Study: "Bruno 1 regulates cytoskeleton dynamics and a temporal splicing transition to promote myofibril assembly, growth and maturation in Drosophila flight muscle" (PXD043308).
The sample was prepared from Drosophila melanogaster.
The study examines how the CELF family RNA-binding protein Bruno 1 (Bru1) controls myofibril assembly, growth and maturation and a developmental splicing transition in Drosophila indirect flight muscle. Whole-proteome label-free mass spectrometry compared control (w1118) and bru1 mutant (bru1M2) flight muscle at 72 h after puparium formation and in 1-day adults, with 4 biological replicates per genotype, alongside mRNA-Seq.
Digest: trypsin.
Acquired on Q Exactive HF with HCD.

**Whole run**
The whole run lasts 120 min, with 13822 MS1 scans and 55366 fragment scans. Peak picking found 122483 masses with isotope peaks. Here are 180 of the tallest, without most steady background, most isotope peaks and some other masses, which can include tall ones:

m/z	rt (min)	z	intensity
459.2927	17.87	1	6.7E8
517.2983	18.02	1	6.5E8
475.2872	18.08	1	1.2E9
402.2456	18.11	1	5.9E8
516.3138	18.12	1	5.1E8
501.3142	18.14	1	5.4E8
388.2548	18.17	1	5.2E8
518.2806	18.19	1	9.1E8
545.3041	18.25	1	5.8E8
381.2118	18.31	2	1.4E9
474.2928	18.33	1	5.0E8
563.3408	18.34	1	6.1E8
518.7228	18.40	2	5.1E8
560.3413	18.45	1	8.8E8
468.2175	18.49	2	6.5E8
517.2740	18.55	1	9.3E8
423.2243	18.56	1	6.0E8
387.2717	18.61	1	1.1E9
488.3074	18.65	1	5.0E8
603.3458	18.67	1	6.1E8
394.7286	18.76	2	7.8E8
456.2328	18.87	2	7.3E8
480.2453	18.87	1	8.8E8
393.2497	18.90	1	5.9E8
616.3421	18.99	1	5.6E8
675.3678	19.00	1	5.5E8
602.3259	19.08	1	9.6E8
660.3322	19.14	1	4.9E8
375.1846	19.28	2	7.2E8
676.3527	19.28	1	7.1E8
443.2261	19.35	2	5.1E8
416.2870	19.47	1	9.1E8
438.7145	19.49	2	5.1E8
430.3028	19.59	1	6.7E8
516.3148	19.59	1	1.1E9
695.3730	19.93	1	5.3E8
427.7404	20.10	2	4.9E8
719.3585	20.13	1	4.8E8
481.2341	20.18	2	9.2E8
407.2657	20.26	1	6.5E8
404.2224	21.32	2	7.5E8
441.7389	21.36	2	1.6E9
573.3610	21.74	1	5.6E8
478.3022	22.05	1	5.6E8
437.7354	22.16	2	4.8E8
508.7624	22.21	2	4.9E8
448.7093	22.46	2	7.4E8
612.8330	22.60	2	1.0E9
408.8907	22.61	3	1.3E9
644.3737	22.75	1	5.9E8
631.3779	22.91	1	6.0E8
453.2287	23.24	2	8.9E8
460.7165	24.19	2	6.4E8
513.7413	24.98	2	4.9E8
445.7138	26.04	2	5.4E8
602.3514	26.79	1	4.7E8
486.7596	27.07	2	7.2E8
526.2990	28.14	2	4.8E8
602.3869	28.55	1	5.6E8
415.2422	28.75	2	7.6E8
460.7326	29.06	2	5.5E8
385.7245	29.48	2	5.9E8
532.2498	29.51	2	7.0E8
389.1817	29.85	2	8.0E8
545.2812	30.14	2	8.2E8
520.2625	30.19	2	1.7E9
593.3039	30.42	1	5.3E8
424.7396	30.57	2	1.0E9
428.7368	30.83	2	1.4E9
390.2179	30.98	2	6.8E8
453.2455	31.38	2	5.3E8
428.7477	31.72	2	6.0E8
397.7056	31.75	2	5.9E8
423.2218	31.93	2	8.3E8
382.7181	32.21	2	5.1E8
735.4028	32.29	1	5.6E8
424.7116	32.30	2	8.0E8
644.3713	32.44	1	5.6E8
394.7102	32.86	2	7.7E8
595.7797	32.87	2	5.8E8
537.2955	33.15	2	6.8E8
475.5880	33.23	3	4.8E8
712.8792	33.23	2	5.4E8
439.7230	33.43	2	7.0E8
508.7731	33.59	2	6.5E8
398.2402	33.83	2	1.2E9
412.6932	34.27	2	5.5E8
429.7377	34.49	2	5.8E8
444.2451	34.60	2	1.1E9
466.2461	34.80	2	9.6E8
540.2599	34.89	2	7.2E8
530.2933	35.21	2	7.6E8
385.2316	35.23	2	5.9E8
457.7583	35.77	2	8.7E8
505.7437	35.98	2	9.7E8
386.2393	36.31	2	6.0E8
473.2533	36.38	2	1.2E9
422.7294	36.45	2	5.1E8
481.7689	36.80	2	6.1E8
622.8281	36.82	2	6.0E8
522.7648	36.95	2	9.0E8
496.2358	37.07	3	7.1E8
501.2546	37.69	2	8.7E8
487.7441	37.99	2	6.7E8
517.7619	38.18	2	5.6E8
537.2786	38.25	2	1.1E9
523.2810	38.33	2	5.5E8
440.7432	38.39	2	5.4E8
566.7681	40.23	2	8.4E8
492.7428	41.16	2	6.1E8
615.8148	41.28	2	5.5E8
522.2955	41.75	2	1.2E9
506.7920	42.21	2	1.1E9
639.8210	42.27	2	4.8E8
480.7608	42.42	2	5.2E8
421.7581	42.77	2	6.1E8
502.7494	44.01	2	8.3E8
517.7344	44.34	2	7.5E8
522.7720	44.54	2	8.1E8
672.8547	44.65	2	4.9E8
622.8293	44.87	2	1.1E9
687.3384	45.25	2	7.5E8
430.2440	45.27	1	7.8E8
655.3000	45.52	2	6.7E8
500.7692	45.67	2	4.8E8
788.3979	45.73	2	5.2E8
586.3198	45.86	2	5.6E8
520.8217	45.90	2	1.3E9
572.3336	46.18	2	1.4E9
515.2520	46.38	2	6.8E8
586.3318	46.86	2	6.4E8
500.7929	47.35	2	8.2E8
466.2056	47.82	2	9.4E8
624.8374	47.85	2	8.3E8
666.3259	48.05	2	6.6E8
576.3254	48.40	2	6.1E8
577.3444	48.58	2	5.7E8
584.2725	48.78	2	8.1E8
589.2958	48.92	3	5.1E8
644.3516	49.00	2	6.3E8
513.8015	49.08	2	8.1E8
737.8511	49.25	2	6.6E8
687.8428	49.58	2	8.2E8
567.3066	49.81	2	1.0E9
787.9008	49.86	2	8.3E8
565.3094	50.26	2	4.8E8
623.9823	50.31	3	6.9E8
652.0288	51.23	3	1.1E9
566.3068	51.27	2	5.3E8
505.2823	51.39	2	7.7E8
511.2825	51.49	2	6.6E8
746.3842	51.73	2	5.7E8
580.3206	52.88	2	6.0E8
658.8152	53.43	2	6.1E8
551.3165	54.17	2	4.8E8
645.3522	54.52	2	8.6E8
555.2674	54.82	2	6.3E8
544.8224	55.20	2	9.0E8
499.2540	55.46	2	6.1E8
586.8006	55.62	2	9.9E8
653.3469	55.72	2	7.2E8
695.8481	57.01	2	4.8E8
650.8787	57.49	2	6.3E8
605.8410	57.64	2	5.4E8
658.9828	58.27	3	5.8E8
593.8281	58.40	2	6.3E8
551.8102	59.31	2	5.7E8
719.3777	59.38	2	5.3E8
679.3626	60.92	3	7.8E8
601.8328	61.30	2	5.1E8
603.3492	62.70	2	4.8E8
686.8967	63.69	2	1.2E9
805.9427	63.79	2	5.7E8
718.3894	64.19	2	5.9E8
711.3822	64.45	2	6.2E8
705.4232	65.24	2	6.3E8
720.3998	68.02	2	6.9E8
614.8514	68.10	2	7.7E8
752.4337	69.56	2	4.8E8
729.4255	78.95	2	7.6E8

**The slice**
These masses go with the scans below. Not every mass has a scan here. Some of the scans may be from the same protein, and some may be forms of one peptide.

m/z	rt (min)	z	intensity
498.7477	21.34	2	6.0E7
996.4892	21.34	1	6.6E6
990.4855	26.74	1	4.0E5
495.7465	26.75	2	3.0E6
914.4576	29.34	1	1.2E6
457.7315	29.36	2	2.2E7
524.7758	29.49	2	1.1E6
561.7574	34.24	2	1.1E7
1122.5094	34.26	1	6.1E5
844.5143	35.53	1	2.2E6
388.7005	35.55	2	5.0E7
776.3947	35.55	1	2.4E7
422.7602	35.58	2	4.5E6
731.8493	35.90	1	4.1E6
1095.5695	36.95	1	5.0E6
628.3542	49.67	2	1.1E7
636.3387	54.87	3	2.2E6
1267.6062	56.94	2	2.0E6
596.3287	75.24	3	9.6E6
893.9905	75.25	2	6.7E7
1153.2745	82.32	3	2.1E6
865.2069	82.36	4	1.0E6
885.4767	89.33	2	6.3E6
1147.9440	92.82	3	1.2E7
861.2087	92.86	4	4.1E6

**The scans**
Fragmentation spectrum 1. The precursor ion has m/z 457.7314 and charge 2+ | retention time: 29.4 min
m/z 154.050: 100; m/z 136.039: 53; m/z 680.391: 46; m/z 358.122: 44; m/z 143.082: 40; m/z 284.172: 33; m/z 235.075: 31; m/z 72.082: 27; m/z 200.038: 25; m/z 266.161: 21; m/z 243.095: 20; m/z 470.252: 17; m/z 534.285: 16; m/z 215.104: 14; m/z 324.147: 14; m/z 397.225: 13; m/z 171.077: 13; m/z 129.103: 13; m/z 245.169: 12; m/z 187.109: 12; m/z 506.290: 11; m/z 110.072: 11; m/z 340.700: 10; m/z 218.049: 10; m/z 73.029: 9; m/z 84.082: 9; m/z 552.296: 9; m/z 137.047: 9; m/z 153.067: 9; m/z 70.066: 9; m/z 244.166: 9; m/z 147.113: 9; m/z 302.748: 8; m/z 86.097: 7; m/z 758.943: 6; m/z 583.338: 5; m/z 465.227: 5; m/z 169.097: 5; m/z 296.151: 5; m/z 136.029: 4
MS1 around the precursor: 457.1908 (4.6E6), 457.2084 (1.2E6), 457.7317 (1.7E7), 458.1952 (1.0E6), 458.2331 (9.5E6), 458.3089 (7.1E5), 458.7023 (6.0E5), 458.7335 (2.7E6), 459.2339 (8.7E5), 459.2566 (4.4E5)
Ions assigned: {"y1 +K": 147.113, "y2 +H": 284.172, "y3 +W": 470.252, "y4 +L": 583.338, "y5 +P": 680.391, "y5 2+": 340.700, "b2 +SM(+15.99)": 235.075, "y1-H2O": 129.103, "y2-H2O": 266.161, "b2-CH4SO": 171.077, "internal PLW": 397.225, "internal PLWH": 534.285, "Imm-P": 70.066, "Imm-K-NH3": 84.082, "Imm-L/I": 86.097, "Imm-H": 110.072}
Hits:
- SM(+15.99)PLWHK (99%)

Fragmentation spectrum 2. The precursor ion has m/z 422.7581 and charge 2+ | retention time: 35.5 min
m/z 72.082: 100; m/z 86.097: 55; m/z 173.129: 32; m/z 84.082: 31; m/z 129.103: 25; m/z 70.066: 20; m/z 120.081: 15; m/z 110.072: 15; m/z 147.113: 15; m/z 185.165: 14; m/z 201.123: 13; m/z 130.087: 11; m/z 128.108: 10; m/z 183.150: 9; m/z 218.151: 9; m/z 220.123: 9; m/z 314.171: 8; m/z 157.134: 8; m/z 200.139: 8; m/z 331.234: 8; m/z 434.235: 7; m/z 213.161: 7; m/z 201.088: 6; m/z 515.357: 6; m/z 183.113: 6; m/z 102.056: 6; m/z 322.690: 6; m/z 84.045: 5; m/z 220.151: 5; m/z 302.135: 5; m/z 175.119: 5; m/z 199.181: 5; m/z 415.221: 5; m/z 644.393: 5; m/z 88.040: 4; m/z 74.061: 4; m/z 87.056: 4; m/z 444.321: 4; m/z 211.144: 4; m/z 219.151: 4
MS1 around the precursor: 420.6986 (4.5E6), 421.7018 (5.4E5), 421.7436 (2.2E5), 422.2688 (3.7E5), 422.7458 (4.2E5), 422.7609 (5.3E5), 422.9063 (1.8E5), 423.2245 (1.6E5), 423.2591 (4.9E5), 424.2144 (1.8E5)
Ions assigned: {"y1 +K": 147.113, "y2 +A": 218.151, "y3 +I": 331.234, "y4 +L": 444.321, "y5 +A": 515.357, "y6 +E": 644.393, "b2 +VT": 201.123, "y1-H2O": 129.103, "y1-NH3": 130.087, "y2-H2O": 200.139, "b2-H2O": 183.113, "a2": 173.129, "internal EA": 201.088, "internal TEA": 302.135, "internal EAL": 314.171, "internal TEAL": 415.221, "Imm-V": 72.082, "Imm-T": 74.061, "Imm-E-H2O": 84.045, "Imm-K-NH3": 84.082, "Imm-L/I": 86.097, "Imm-E": 102.056}
Hits:
- VTEALIAK (90%)

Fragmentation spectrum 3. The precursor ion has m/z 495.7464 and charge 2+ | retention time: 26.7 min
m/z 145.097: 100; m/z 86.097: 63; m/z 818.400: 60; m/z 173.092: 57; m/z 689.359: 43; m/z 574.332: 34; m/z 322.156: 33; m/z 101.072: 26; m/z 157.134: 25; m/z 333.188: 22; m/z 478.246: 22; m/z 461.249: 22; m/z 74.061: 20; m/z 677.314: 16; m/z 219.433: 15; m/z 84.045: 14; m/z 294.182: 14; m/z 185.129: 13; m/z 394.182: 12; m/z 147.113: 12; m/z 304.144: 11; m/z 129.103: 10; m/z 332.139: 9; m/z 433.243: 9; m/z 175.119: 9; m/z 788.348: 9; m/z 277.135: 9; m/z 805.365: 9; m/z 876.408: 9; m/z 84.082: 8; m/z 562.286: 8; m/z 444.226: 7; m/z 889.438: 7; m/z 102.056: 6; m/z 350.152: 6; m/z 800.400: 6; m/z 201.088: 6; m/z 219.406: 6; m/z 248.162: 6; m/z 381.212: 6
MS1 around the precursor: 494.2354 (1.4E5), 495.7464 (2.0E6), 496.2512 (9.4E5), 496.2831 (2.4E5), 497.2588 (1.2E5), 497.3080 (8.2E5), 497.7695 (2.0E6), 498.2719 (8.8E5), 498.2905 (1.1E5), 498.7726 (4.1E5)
Ions assigned: {"y1 +R": 175.119, "y3 +SA": 333.188, "y4 +Q": 461.249, "y5 +L": 574.332, "y6 +D": 689.359, "y7 +E": 818.400, "y8 +A": 889.438, "b2 +TA": 173.092, "y4-NH3": 444.226, "a1": 74.061, "a2": 145.097, "internal AE": 201.088, "Imm-E-H2O": 84.045, "Imm-L/I": 86.097, "Imm-Q": 101.072, "Imm-E": 102.056}
Hits:
- TAEDLQSAR (99%)

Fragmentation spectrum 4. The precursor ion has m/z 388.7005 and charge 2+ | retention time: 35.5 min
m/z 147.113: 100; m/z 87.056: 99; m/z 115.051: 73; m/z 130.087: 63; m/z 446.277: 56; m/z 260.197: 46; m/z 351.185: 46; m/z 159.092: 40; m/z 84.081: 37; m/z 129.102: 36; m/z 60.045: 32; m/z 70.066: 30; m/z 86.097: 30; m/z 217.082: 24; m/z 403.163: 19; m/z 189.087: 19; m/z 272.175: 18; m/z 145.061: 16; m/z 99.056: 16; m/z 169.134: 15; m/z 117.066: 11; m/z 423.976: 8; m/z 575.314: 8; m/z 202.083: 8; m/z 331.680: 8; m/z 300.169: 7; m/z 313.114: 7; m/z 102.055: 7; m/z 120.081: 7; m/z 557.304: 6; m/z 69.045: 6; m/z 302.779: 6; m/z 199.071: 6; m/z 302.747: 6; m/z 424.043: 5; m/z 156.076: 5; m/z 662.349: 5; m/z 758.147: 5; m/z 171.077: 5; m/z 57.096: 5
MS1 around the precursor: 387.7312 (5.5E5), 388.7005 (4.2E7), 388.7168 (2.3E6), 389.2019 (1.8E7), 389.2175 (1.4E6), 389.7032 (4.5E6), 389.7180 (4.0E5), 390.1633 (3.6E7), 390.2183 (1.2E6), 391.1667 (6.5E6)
Ions assigned: {"y1 +K": 147.113, "y2 +L": 260.197, "y3 +W": 446.277, "y4 +E": 575.314, "y5 +S": 662.349, "y5 2+": 331.680, "b2 +GG": 115.051, "b3 +S": 202.083, "y1-H2O": 129.102, "y1-NH3": 130.087, "y4-H2O": 557.304, "y6-H2O 2+": 351.185, "b4-H2O": 313.114, "a2": 87.056, "internal GS-CO": 117.066, "internal GS": 145.061, "internal SE-CO": 189.087, "internal SE-H2O": 199.071, "internal SE": 217.082, "internal WL-CO": 272.175, "internal WL": 300.169, "internal SEW": 403.163, "Imm-S": 60.045, "Imm-K-NH3": 84.081, "Imm-L/I": 86.097, "Imm-E": 102.055, "Imm-W": 159.092}
Hits:
- GGSEWLK (98%)

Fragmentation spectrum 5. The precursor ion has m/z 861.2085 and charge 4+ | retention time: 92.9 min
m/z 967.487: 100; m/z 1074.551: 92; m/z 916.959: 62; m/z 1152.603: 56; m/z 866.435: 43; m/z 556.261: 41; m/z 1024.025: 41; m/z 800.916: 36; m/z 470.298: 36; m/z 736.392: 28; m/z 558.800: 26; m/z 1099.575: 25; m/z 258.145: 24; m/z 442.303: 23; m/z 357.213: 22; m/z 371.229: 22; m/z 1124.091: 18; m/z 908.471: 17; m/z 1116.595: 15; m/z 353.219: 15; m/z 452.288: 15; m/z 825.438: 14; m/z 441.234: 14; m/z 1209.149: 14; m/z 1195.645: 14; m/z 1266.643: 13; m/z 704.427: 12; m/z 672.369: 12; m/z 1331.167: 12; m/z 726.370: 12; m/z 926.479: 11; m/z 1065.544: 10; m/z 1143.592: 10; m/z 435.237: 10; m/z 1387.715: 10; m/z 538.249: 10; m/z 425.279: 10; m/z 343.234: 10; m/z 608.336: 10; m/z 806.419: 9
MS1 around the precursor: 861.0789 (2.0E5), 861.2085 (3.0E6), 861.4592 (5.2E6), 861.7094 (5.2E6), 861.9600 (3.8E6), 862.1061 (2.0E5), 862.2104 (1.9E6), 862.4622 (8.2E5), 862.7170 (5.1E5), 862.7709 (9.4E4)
Ions assigned: {"y3 +PYR": 435.237, "y5 +LR": 704.427, "y8 +PWE": 1116.595, "y8 2+": 558.800, "y9 2+ +V": 608.336, "y10 2+ +Q": 672.369, "y11 2+ +Q": 736.392, "y12 2+ +E": 800.916, "y13 2+ +M": 866.435, "y14 2+ +T": 916.959, "y15 2+ +T": 967.487, "y16 2+ +L": 1024.025, "y17 2+ +T": 1074.551, "y18 2+ +V": 1124.091, "y19 2+ +G": 1152.603, "y20 2+ +L": 1209.149, "y20 3+": 806.419, "y21 2+ +D": 1266.643, "y22 2+ +E": 1331.167, "y23 2+ +L": 1387.715, "b4": 371.229, "b5 +V": 470.298, "b12": 1195.645, "y8-NH3": 1099.575, "y17-H2O 2+": 1065.544, "y19-H2O 2+": 1143.592, "b4-H2O": 353.219, "b5-H2O": 452.288, "a4": 343.234, "a5": 442.303, "internal TGV": 258.145, "internal PTLE": 441.234, "internal PTLED": 556.261}
Hits:
- VLTGVPTLEDLGVTLTTMEQQVPWELRPYR (99%)

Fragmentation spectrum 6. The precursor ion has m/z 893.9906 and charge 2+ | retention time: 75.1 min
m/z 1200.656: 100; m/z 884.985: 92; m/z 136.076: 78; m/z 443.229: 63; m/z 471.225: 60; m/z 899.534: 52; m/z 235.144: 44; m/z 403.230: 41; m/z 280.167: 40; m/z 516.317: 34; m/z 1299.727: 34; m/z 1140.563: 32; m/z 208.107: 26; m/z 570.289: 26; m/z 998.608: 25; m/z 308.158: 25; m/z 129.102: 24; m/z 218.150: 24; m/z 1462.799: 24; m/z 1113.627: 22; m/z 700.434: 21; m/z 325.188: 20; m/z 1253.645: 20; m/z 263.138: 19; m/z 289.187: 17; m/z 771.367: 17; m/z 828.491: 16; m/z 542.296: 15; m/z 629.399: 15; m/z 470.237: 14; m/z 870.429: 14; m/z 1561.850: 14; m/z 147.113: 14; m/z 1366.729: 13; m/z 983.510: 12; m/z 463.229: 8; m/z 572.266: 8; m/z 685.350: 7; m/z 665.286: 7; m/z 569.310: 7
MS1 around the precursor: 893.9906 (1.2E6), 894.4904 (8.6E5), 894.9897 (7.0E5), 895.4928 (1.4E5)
Ions assigned: {"y1 +K": 147.113, "y2 +A": 218.150, "y3 +A": 289.187, "y4 +N": 403.230, "y5 +I": 516.317, "y6 +I": 629.399, "y7 +A": 700.434, "y8 +Q": 828.491, "y9 +A": 899.534, "y10 +V": 998.608, "y11 +D": 1113.627, "y12 +S": 1200.656, "y13 +V": 1299.727, "y14 +Y": 1462.799, "y15 +V": 1561.850, "b3 +QPV": 325.188, "y1-H2O": 129.102, "b2-H2O": 208.107, "b3-NH3": 308.158, "b4-H2O": 470.237, "b4-NH3": 471.225, "b5-H2O": 569.310, "b5-NH3": 570.289, "b7-H2O": 771.367, "b8-H2O": 870.429, "b11-H2O": 1140.563, "b12-H2O": 1253.645, "b13-H2O": 1366.729, "p-H2O 2+": 884.985, "internal VY-CO": 235.144, "internal VY": 263.138, "Imm-Y": 136.076}
Hits:
- QPVYVSDVAQAIINAAK (99%)

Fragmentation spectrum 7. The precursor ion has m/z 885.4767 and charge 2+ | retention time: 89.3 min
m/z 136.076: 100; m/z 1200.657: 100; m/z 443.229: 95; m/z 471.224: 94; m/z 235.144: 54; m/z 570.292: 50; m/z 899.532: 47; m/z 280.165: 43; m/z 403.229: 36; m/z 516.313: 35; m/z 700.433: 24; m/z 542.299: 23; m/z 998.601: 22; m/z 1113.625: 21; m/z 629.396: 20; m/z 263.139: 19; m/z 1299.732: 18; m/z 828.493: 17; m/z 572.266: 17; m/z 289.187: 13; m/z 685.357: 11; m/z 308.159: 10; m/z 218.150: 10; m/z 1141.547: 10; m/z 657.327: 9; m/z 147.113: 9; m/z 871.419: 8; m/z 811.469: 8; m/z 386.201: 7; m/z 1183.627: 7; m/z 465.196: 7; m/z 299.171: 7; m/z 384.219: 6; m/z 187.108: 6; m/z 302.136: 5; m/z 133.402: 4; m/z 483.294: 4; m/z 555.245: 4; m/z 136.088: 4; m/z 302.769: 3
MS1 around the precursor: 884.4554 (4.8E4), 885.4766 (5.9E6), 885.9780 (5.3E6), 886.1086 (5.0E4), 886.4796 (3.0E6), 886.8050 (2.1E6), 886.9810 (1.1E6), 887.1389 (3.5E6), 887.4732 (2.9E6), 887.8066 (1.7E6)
Relative to scan 6, the neutral mass is about 17.03 Da lighter. The peaks in common include that scan's y6, y7, y8, y9, y10, y11, y12 and y13. Shifted by that mass: that scan's b3 to 308.159.
Ions assigned: {"y1 +K": 147.113, "y2 +A": 218.150, "y3 +A": 289.187, "y4 +N": 403.229, "y5 +I": 516.313, "y6 +I": 629.396, "y7 +A": 700.433, "y8 +Q": 828.493, "y9 +A": 899.532, "y10 +V": 998.601, "y11 +D": 1113.625, "y12 +S": 1200.657, "y13 +V": 1299.732, "b3 +(-17.03)-QPV": 308.159, "b4 +Y": 471.224, "b5 +V": 570.292, "b6 +S": 657.327, "b8 +DV": 871.419, "b11 +AQA": 1141.547, "y4-NH3": 386.201, "y8-NH3": 811.469, "y12-NH3": 1183.627, "a3": 280.165, "a4": 443.229, "a5": 542.299, "internal VS": 187.108, "internal VY-CO": 235.144, "internal VY": 263.139, "internal VAQ": 299.171, "internal VSD": 302.136, "internal YVSD": 465.196, "Imm-Y": 136.076}
Hits:
- (-17.03)-QPVYVSDVAQAIINAAK (99%)

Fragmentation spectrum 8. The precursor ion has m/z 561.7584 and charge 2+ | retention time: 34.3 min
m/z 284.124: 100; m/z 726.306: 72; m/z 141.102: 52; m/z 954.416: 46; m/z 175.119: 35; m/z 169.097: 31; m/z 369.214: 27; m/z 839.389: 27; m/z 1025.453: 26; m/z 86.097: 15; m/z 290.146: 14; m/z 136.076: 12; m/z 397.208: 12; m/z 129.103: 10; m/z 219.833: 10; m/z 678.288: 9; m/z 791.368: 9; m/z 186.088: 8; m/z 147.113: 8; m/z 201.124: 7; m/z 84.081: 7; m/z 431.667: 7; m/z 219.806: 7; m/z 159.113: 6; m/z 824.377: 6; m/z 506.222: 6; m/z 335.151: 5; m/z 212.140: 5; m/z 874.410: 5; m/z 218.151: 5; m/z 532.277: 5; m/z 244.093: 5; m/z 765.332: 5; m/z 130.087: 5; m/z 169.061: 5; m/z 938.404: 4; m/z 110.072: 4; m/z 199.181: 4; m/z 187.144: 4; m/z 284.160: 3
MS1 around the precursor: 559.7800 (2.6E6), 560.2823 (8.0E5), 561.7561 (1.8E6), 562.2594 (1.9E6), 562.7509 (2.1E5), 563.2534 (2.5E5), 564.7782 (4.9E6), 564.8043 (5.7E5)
Ions assigned: {"y1 +R": 175.119, "y2 +D": 290.146, "y4 +SE": 506.222, "y6 +YG": 726.306, "y7 +I": 839.389, "y8 +D": 954.416, "y9 +A": 1025.453, "b2 +PA": 169.097, "b3 +D": 284.124, "b4 +I": 397.208, "a2": 141.102, "a4": 369.214, "Imm-L/I": 86.097, "Imm-Y": 136.076}
Hits:
- PADIYGSEDR (99%)

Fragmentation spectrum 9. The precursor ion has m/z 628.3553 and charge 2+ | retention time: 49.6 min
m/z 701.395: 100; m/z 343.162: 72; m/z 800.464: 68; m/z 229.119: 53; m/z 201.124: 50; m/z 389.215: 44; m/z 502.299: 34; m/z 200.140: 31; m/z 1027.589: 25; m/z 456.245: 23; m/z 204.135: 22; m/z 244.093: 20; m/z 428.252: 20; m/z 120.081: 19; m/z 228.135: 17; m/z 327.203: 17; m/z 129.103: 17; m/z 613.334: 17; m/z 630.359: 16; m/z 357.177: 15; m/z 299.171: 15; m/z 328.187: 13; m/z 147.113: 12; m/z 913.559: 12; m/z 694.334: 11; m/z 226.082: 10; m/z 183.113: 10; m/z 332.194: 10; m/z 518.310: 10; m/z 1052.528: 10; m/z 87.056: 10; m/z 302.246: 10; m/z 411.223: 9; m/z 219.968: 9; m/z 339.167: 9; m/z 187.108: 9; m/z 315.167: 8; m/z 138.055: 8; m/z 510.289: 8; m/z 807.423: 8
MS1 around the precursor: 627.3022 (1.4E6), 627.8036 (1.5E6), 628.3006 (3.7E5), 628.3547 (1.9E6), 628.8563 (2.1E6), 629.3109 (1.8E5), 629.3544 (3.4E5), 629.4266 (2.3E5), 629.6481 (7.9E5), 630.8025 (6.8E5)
Ions assigned: {"y1 +K": 147.113, "y2 +G": 204.135, "y3 +Q": 332.194, "y4 +G": 389.215, "y5 +L": 502.299, "y6 +Q": 630.359, "y7 +A": 701.395, "y8 +V": 800.464, "y10 +NL": 1027.589, "b2 +VE": 229.119, "b3 +N": 343.162, "b4 +L": 456.245, "y1-H2O": 129.103, "y2-NH3": 187.108, "y6-NH3": 613.334, "a2": 201.124, "a3": 315.167, "a4": 428.252, "internal NL-CO": 200.140, "internal EN-H2O": 226.082, "internal NL": 228.135, "internal EN": 244.093, "internal VAQ": 299.171, "internal NLV": 327.203, "internal ENL-H2O": 339.167, "internal ENL": 357.177, "Imm-N": 87.056}
Hits:
- VENLVAQLGQGK (99%)

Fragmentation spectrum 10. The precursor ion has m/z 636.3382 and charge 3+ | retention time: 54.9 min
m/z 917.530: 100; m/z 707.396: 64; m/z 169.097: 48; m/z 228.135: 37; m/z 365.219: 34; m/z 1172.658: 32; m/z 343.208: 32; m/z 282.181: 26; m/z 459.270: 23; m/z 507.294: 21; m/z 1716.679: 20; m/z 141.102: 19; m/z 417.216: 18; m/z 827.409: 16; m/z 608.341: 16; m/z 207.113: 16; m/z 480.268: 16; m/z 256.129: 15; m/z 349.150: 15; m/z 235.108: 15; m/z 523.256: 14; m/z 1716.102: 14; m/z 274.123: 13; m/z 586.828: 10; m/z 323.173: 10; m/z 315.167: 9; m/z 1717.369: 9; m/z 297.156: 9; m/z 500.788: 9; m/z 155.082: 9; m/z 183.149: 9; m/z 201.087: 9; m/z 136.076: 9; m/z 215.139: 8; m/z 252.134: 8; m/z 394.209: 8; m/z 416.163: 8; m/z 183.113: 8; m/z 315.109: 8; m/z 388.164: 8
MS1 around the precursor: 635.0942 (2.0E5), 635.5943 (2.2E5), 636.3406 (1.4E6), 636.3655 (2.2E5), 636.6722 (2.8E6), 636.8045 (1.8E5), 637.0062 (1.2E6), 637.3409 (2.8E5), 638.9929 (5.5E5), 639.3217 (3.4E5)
Ions assigned: {"y3 +PAR": 343.208, "y4 +H": 480.268, "y7 +GGL": 707.396, "y9 +PI": 917.530, "y9 2+": 459.270, "y12 +PGT": 1172.658, "y12 2+": 586.828, "b2 +LN": 228.135, "b3 +S": 315.167, "y10-H2O 2+": 500.788, "b3-H2O": 297.156, "internal PA-CO": 141.102, "internal PG": 155.082, "internal PA": 169.097, "internal SF-CO": 207.113, "internal SF": 235.108, "internal PGT": 256.129, "internal IC(+57.02)": 274.123, "internal NSF": 349.150, "internal C(+57.02)PGT": 416.163}
Hits:
- LNSFIC(+57.02)PGTPIGGLHPAR (90%)

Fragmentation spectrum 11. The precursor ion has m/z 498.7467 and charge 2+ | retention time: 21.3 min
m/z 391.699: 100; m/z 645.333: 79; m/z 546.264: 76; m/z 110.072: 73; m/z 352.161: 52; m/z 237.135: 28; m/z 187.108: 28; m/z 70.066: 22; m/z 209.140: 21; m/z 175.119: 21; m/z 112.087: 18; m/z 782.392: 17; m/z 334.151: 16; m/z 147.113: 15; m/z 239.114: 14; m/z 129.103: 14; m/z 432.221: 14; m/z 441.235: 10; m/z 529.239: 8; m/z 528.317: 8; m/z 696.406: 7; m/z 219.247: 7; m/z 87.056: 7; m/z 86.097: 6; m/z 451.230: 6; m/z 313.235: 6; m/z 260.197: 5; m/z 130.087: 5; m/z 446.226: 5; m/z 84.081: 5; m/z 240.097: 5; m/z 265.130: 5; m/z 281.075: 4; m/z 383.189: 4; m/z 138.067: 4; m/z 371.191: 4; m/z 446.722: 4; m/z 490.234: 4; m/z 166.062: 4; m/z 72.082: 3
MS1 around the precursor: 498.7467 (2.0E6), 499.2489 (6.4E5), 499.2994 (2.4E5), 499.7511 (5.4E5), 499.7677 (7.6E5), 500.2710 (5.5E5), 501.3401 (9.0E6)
Ions assigned: {"y1 +R": 175.119, "y4 +GAE": 432.221, "y5 +N": 546.264, "y6 +V": 645.333, "y7 +H": 782.392, "y7 2+": 391.699, "y8 2+ +V": 441.235, "b3 +DVH": 352.161, "b4 +V": 451.230, "y5-NH3": 529.239, "y7-NH3 2+": 383.189, "b3-H2O": 334.151, "a2": 187.108, "p-NH3 2+": 490.234, "internal VH-CO": 209.140, "internal VH": 237.135, "Imm-V": 72.082, "Imm-N": 87.056, "Imm-H": 110.072, "Imm-R-NH3": 112.087}
Hits:
- DVHVNGAER (99%)

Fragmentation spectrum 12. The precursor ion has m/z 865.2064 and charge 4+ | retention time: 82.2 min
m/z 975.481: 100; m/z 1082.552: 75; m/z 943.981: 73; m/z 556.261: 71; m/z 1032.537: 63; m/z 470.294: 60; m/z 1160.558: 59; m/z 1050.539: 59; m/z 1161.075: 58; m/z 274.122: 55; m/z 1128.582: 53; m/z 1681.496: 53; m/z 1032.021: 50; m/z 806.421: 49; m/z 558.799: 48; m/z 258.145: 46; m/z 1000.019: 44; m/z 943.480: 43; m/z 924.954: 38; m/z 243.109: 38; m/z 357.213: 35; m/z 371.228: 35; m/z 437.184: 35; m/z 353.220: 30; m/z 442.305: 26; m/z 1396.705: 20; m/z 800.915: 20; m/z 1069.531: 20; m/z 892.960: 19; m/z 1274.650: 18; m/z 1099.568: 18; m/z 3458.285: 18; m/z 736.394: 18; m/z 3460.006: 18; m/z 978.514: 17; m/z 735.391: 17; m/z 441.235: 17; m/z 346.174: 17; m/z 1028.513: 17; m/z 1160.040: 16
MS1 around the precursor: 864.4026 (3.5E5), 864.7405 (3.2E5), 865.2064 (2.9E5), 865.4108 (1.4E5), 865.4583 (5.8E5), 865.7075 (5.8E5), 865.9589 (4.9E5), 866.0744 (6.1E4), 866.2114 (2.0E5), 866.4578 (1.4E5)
Compared with scan 5, the neutral mass is about 15.99 Da heavier. The peaks in common include scan 5's b4, b5, y8 2+, y11 2+ and y12 2+. Shifted by that mass, divided by the ion's charge: that scan's y14 2+ to 924.954, y15 2+ to 975.481, y16 2+ to 1032.021, y17 2+ to 1082.552, y21 2+ to 1274.650.
Ions assigned: {"y8 2+": 558.799, "y11 2+ +QQV": 736.394, "y12 2+ +E": 800.915, "y14 2+ +TM(+15.99)": 924.954, "y15 2+ +T": 975.481, "y16 2+ +L": 1032.021, "y17 2+ +T": 1082.552, "y21 2+": 1274.650, "b4": 371.228, "b5 +V": 470.294, "y8-NH3": 1099.568, "y14-CH4SO 2+": 892.960, "y15-CH4SO 2+": 943.480, "y16-CH4SO 2+": 1000.019, "b4-H2O": 353.220, "a5": 442.305, "internal TGV": 258.145, "internal PTLE": 441.235, "internal PTLED": 556.261, "y15-CH4SO 2+ 13C": 943.981}
Hits:
- VLTGVPTLEDLGVTLTTM(+15.99)EQQVPWELRPYR (90%)

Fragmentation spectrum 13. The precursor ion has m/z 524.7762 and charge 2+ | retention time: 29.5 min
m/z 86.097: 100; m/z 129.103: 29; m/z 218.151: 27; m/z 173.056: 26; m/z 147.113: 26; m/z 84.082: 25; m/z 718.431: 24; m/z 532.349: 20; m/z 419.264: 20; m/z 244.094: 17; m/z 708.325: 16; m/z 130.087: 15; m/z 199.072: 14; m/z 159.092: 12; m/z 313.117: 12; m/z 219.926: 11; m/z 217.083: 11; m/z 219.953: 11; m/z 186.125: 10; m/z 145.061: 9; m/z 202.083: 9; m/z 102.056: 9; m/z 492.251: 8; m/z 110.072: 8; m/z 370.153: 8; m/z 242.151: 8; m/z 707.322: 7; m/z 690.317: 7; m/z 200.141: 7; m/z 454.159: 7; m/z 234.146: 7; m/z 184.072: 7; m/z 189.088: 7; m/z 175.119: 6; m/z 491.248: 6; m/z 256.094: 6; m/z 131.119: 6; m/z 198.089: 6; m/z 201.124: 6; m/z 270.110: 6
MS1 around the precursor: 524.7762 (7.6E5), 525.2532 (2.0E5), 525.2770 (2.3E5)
Compared with scan 4, the neutral mass is about 272.15 Da heavier. Shared peaks include scan 4's b3 and y1. Moved by the same mass: that scan's y2 to 532.349 (y4 here), y3 to 718.431 (y5 here).
Ions assigned: {"y1 +K": 147.113, "y2 +S": 234.146, "y3 +K(+57.02)": 419.264, "y4 +L": 532.349, "y5 +W": 718.431, "b3 +GGS": 202.083, "y1-H2O": 129.103, "y1-NH3": 130.087, "b3-H2O": 184.072, "b4-H2O": 313.117, "internal GS": 145.061, "internal SE-CO": 189.088, "internal SE-H2O": 199.072, "internal SE": 217.083, "Imm-K-NH3": 84.082, "Imm-L/I": 86.097, "Imm-E": 102.056, "Imm-W": 159.092}
Hits:
- GGSEWLK(+57.02)SK (90%)

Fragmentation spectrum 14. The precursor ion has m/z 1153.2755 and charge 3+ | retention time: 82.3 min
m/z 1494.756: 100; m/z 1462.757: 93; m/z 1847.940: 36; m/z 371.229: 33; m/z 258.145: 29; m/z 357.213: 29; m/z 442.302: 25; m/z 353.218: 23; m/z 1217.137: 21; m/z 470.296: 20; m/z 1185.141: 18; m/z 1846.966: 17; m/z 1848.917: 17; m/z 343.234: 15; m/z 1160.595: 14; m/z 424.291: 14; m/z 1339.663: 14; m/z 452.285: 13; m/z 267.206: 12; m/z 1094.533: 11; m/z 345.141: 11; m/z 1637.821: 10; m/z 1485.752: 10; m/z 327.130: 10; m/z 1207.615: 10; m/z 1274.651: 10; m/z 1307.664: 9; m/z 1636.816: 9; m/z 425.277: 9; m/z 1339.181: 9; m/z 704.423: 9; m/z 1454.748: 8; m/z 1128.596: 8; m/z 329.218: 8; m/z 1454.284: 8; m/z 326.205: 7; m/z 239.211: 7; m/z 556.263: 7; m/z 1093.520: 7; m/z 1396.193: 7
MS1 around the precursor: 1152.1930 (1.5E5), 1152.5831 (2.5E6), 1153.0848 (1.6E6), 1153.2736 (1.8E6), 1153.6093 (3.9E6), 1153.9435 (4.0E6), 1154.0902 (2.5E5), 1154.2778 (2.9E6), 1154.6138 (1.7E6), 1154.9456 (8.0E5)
Same neutral mass as scan 12, at another charge and at about the same time. The peaks in common include that scan's b4, b5 and y21 2+.
Ions assigned: {"y5": 704.423, "y14": 1848.917, "y19 2+": 1160.595, "y20 2+ +L": 1217.137, "y21 2+ +D": 1274.651, "y22 2+ +E": 1339.181, "y25 2+ +PTL": 1494.756, "b4": 371.229, "b5 +V": 470.296, "y11-NH3": 1454.748, "y19-CH4SO 2+": 1128.596, "y20-CH4SO 2+": 1185.141, "y25-CH4SO 2+": 1462.757, "y25-H2O 2+": 1485.752, "b4-H2O": 353.218, "b5-H2O": 452.285, "a4": 343.234, "a5": 442.302, "internal TGV": 258.145, "internal PTLED": 556.263}
Hits:
- VLTGVPTLEDLGVTLTTM(+15.99)EQQVPWELRPYR (90%)

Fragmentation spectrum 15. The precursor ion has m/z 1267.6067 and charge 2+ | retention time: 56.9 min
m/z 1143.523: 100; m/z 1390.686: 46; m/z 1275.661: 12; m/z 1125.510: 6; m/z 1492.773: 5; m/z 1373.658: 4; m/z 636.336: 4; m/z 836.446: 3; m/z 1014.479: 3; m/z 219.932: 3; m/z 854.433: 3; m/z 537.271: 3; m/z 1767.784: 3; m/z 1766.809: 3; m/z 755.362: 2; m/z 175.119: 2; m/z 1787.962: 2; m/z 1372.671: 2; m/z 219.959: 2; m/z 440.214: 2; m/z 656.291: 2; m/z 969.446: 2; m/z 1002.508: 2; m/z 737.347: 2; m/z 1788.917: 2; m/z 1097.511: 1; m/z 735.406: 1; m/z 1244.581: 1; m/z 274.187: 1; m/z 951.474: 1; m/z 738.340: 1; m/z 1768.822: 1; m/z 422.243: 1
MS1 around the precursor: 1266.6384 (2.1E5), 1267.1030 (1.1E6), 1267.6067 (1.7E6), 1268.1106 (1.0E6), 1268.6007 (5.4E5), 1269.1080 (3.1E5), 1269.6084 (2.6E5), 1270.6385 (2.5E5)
Ions assigned: no assignments
Hits: no confident match

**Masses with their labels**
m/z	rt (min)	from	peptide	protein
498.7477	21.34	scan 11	DVHVNGAER	NADH dehydrogenase [ubiquinone] 1 alpha subcomplex subunit 9, mitochondrial (A0A024E3A5)
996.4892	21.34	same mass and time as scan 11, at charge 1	DVHVNGAER	NADH dehydrogenase [ubiquinone] 1 alpha subcomplex subunit 9, mitochondrial (A0A024E3A5)
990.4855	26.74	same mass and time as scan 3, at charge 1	TAEDLQSAR	Obp44a
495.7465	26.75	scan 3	TAEDLQSAR	Obp44a
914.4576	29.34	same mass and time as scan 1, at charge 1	SM(+15.99)PLWHK	NADH dehydrogenase [ubiquinone] 1 alpha subcomplex subunit 9, mitochondrial (A0A024E3A5)
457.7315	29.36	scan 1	SM(+15.99)PLWHK	NADH dehydrogenase [ubiquinone] 1 alpha subcomplex subunit 9, mitochondrial (A0A024E3A5)
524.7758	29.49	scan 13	GGSEWLK(+57.02)SK	NADH dehydrogenase [ubiquinone] 1 alpha subcomplex subunit 9, mitochondrial (A0A024E3A5)
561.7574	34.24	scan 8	PADIYGSEDR	NADH dehydrogenase [ubiquinone] 1 alpha subcomplex subunit 9, mitochondrial (A0A024E3A5)
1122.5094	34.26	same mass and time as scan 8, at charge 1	PADIYGSEDR	NADH dehydrogenase [ubiquinone] 1 alpha subcomplex subunit 9, mitochondrial (A0A024E3A5)
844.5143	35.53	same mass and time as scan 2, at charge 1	VTEALIAK	Obp44a
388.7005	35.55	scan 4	GGSEWLK	NADH dehydrogenase [ubiquinone] 1 alpha subcomplex subunit 9, mitochondrial (A0A024E3A5)
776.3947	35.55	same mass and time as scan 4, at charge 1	GGSEWLK	NADH dehydrogenase [ubiquinone] 1 alpha subcomplex subunit 9, mitochondrial (A0A024E3A5)
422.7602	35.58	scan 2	VTEALIAK	Obp44a
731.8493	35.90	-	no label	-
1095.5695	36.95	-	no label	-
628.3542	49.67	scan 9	VENLVAQLGQGK	Obp44a
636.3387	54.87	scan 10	LNSFIC(+57.02)PGTPIGGLHPAR	NADH dehydrogenase [ubiquinone] 1 alpha subcomplex subunit 9, mitochondrial (A0A024E3A5)
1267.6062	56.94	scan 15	no label	-
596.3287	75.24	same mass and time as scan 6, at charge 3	QPVYVSDVAQAIINAAK	NADH dehydrogenase [ubiquinone] 1 alpha subcomplex subunit 9, mitochondrial (A0A024E3A5)
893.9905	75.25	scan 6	QPVYVSDVAQAIINAAK	NADH dehydrogenase [ubiquinone] 1 alpha subcomplex subunit 9, mitochondrial (A0A024E3A5)
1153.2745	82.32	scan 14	VLTGVPTLEDLGVTLTTM(+15.99)EQQVPWELRPYR	NADH dehydrogenase [ubiquinone] 1 alpha subcomplex subunit 9, mitochondrial (A0A024E3A5)
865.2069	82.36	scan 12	VLTGVPTLEDLGVTLTTM(+15.99)EQQVPWELRPYR	NADH dehydrogenase [ubiquinone] 1 alpha subcomplex subunit 9, mitochondrial (A0A024E3A5)
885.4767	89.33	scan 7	(-17.03)-QPVYVSDVAQAIINAAK	NADH dehydrogenase [ubiquinone] 1 alpha subcomplex subunit 9, mitochondrial (A0A024E3A5)
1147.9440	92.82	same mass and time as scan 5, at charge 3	VLTGVPTLEDLGVTLTTMEQQVPWELRPYR	NADH dehydrogenase [ubiquinone] 1 alpha subcomplex subunit 9, mitochondrial (A0A024E3A5)
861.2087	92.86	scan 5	VLTGVPTLEDLGVTLTTMEQQVPWELRPYR	NADH dehydrogenase [ubiquinone] 1 alpha subcomplex subunit 9, mitochondrial (A0A024E3A5)

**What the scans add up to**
- Scans 1, 4, 5, 6, 7, 8, 10, 11, 12, 13 and 14: 8 peptides of NADH dehydrogenase [ubiquinone] 1 alpha subcomplex subunit 9, mitochondrial (CG6020-RA, A0A024E3A5). These scans cover residues 153-161, 193-201, 220-229, 244-250, 257-273, 329-346 and 356-385 of its 416 residues.
- Scans 2, 3 and 9: 3 peptides of Odorant-binding protein 44a, isoform A (Obp44a, Q7K084). These scans cover residues 25-33, 42-49 and 83-94 of its 143 residues.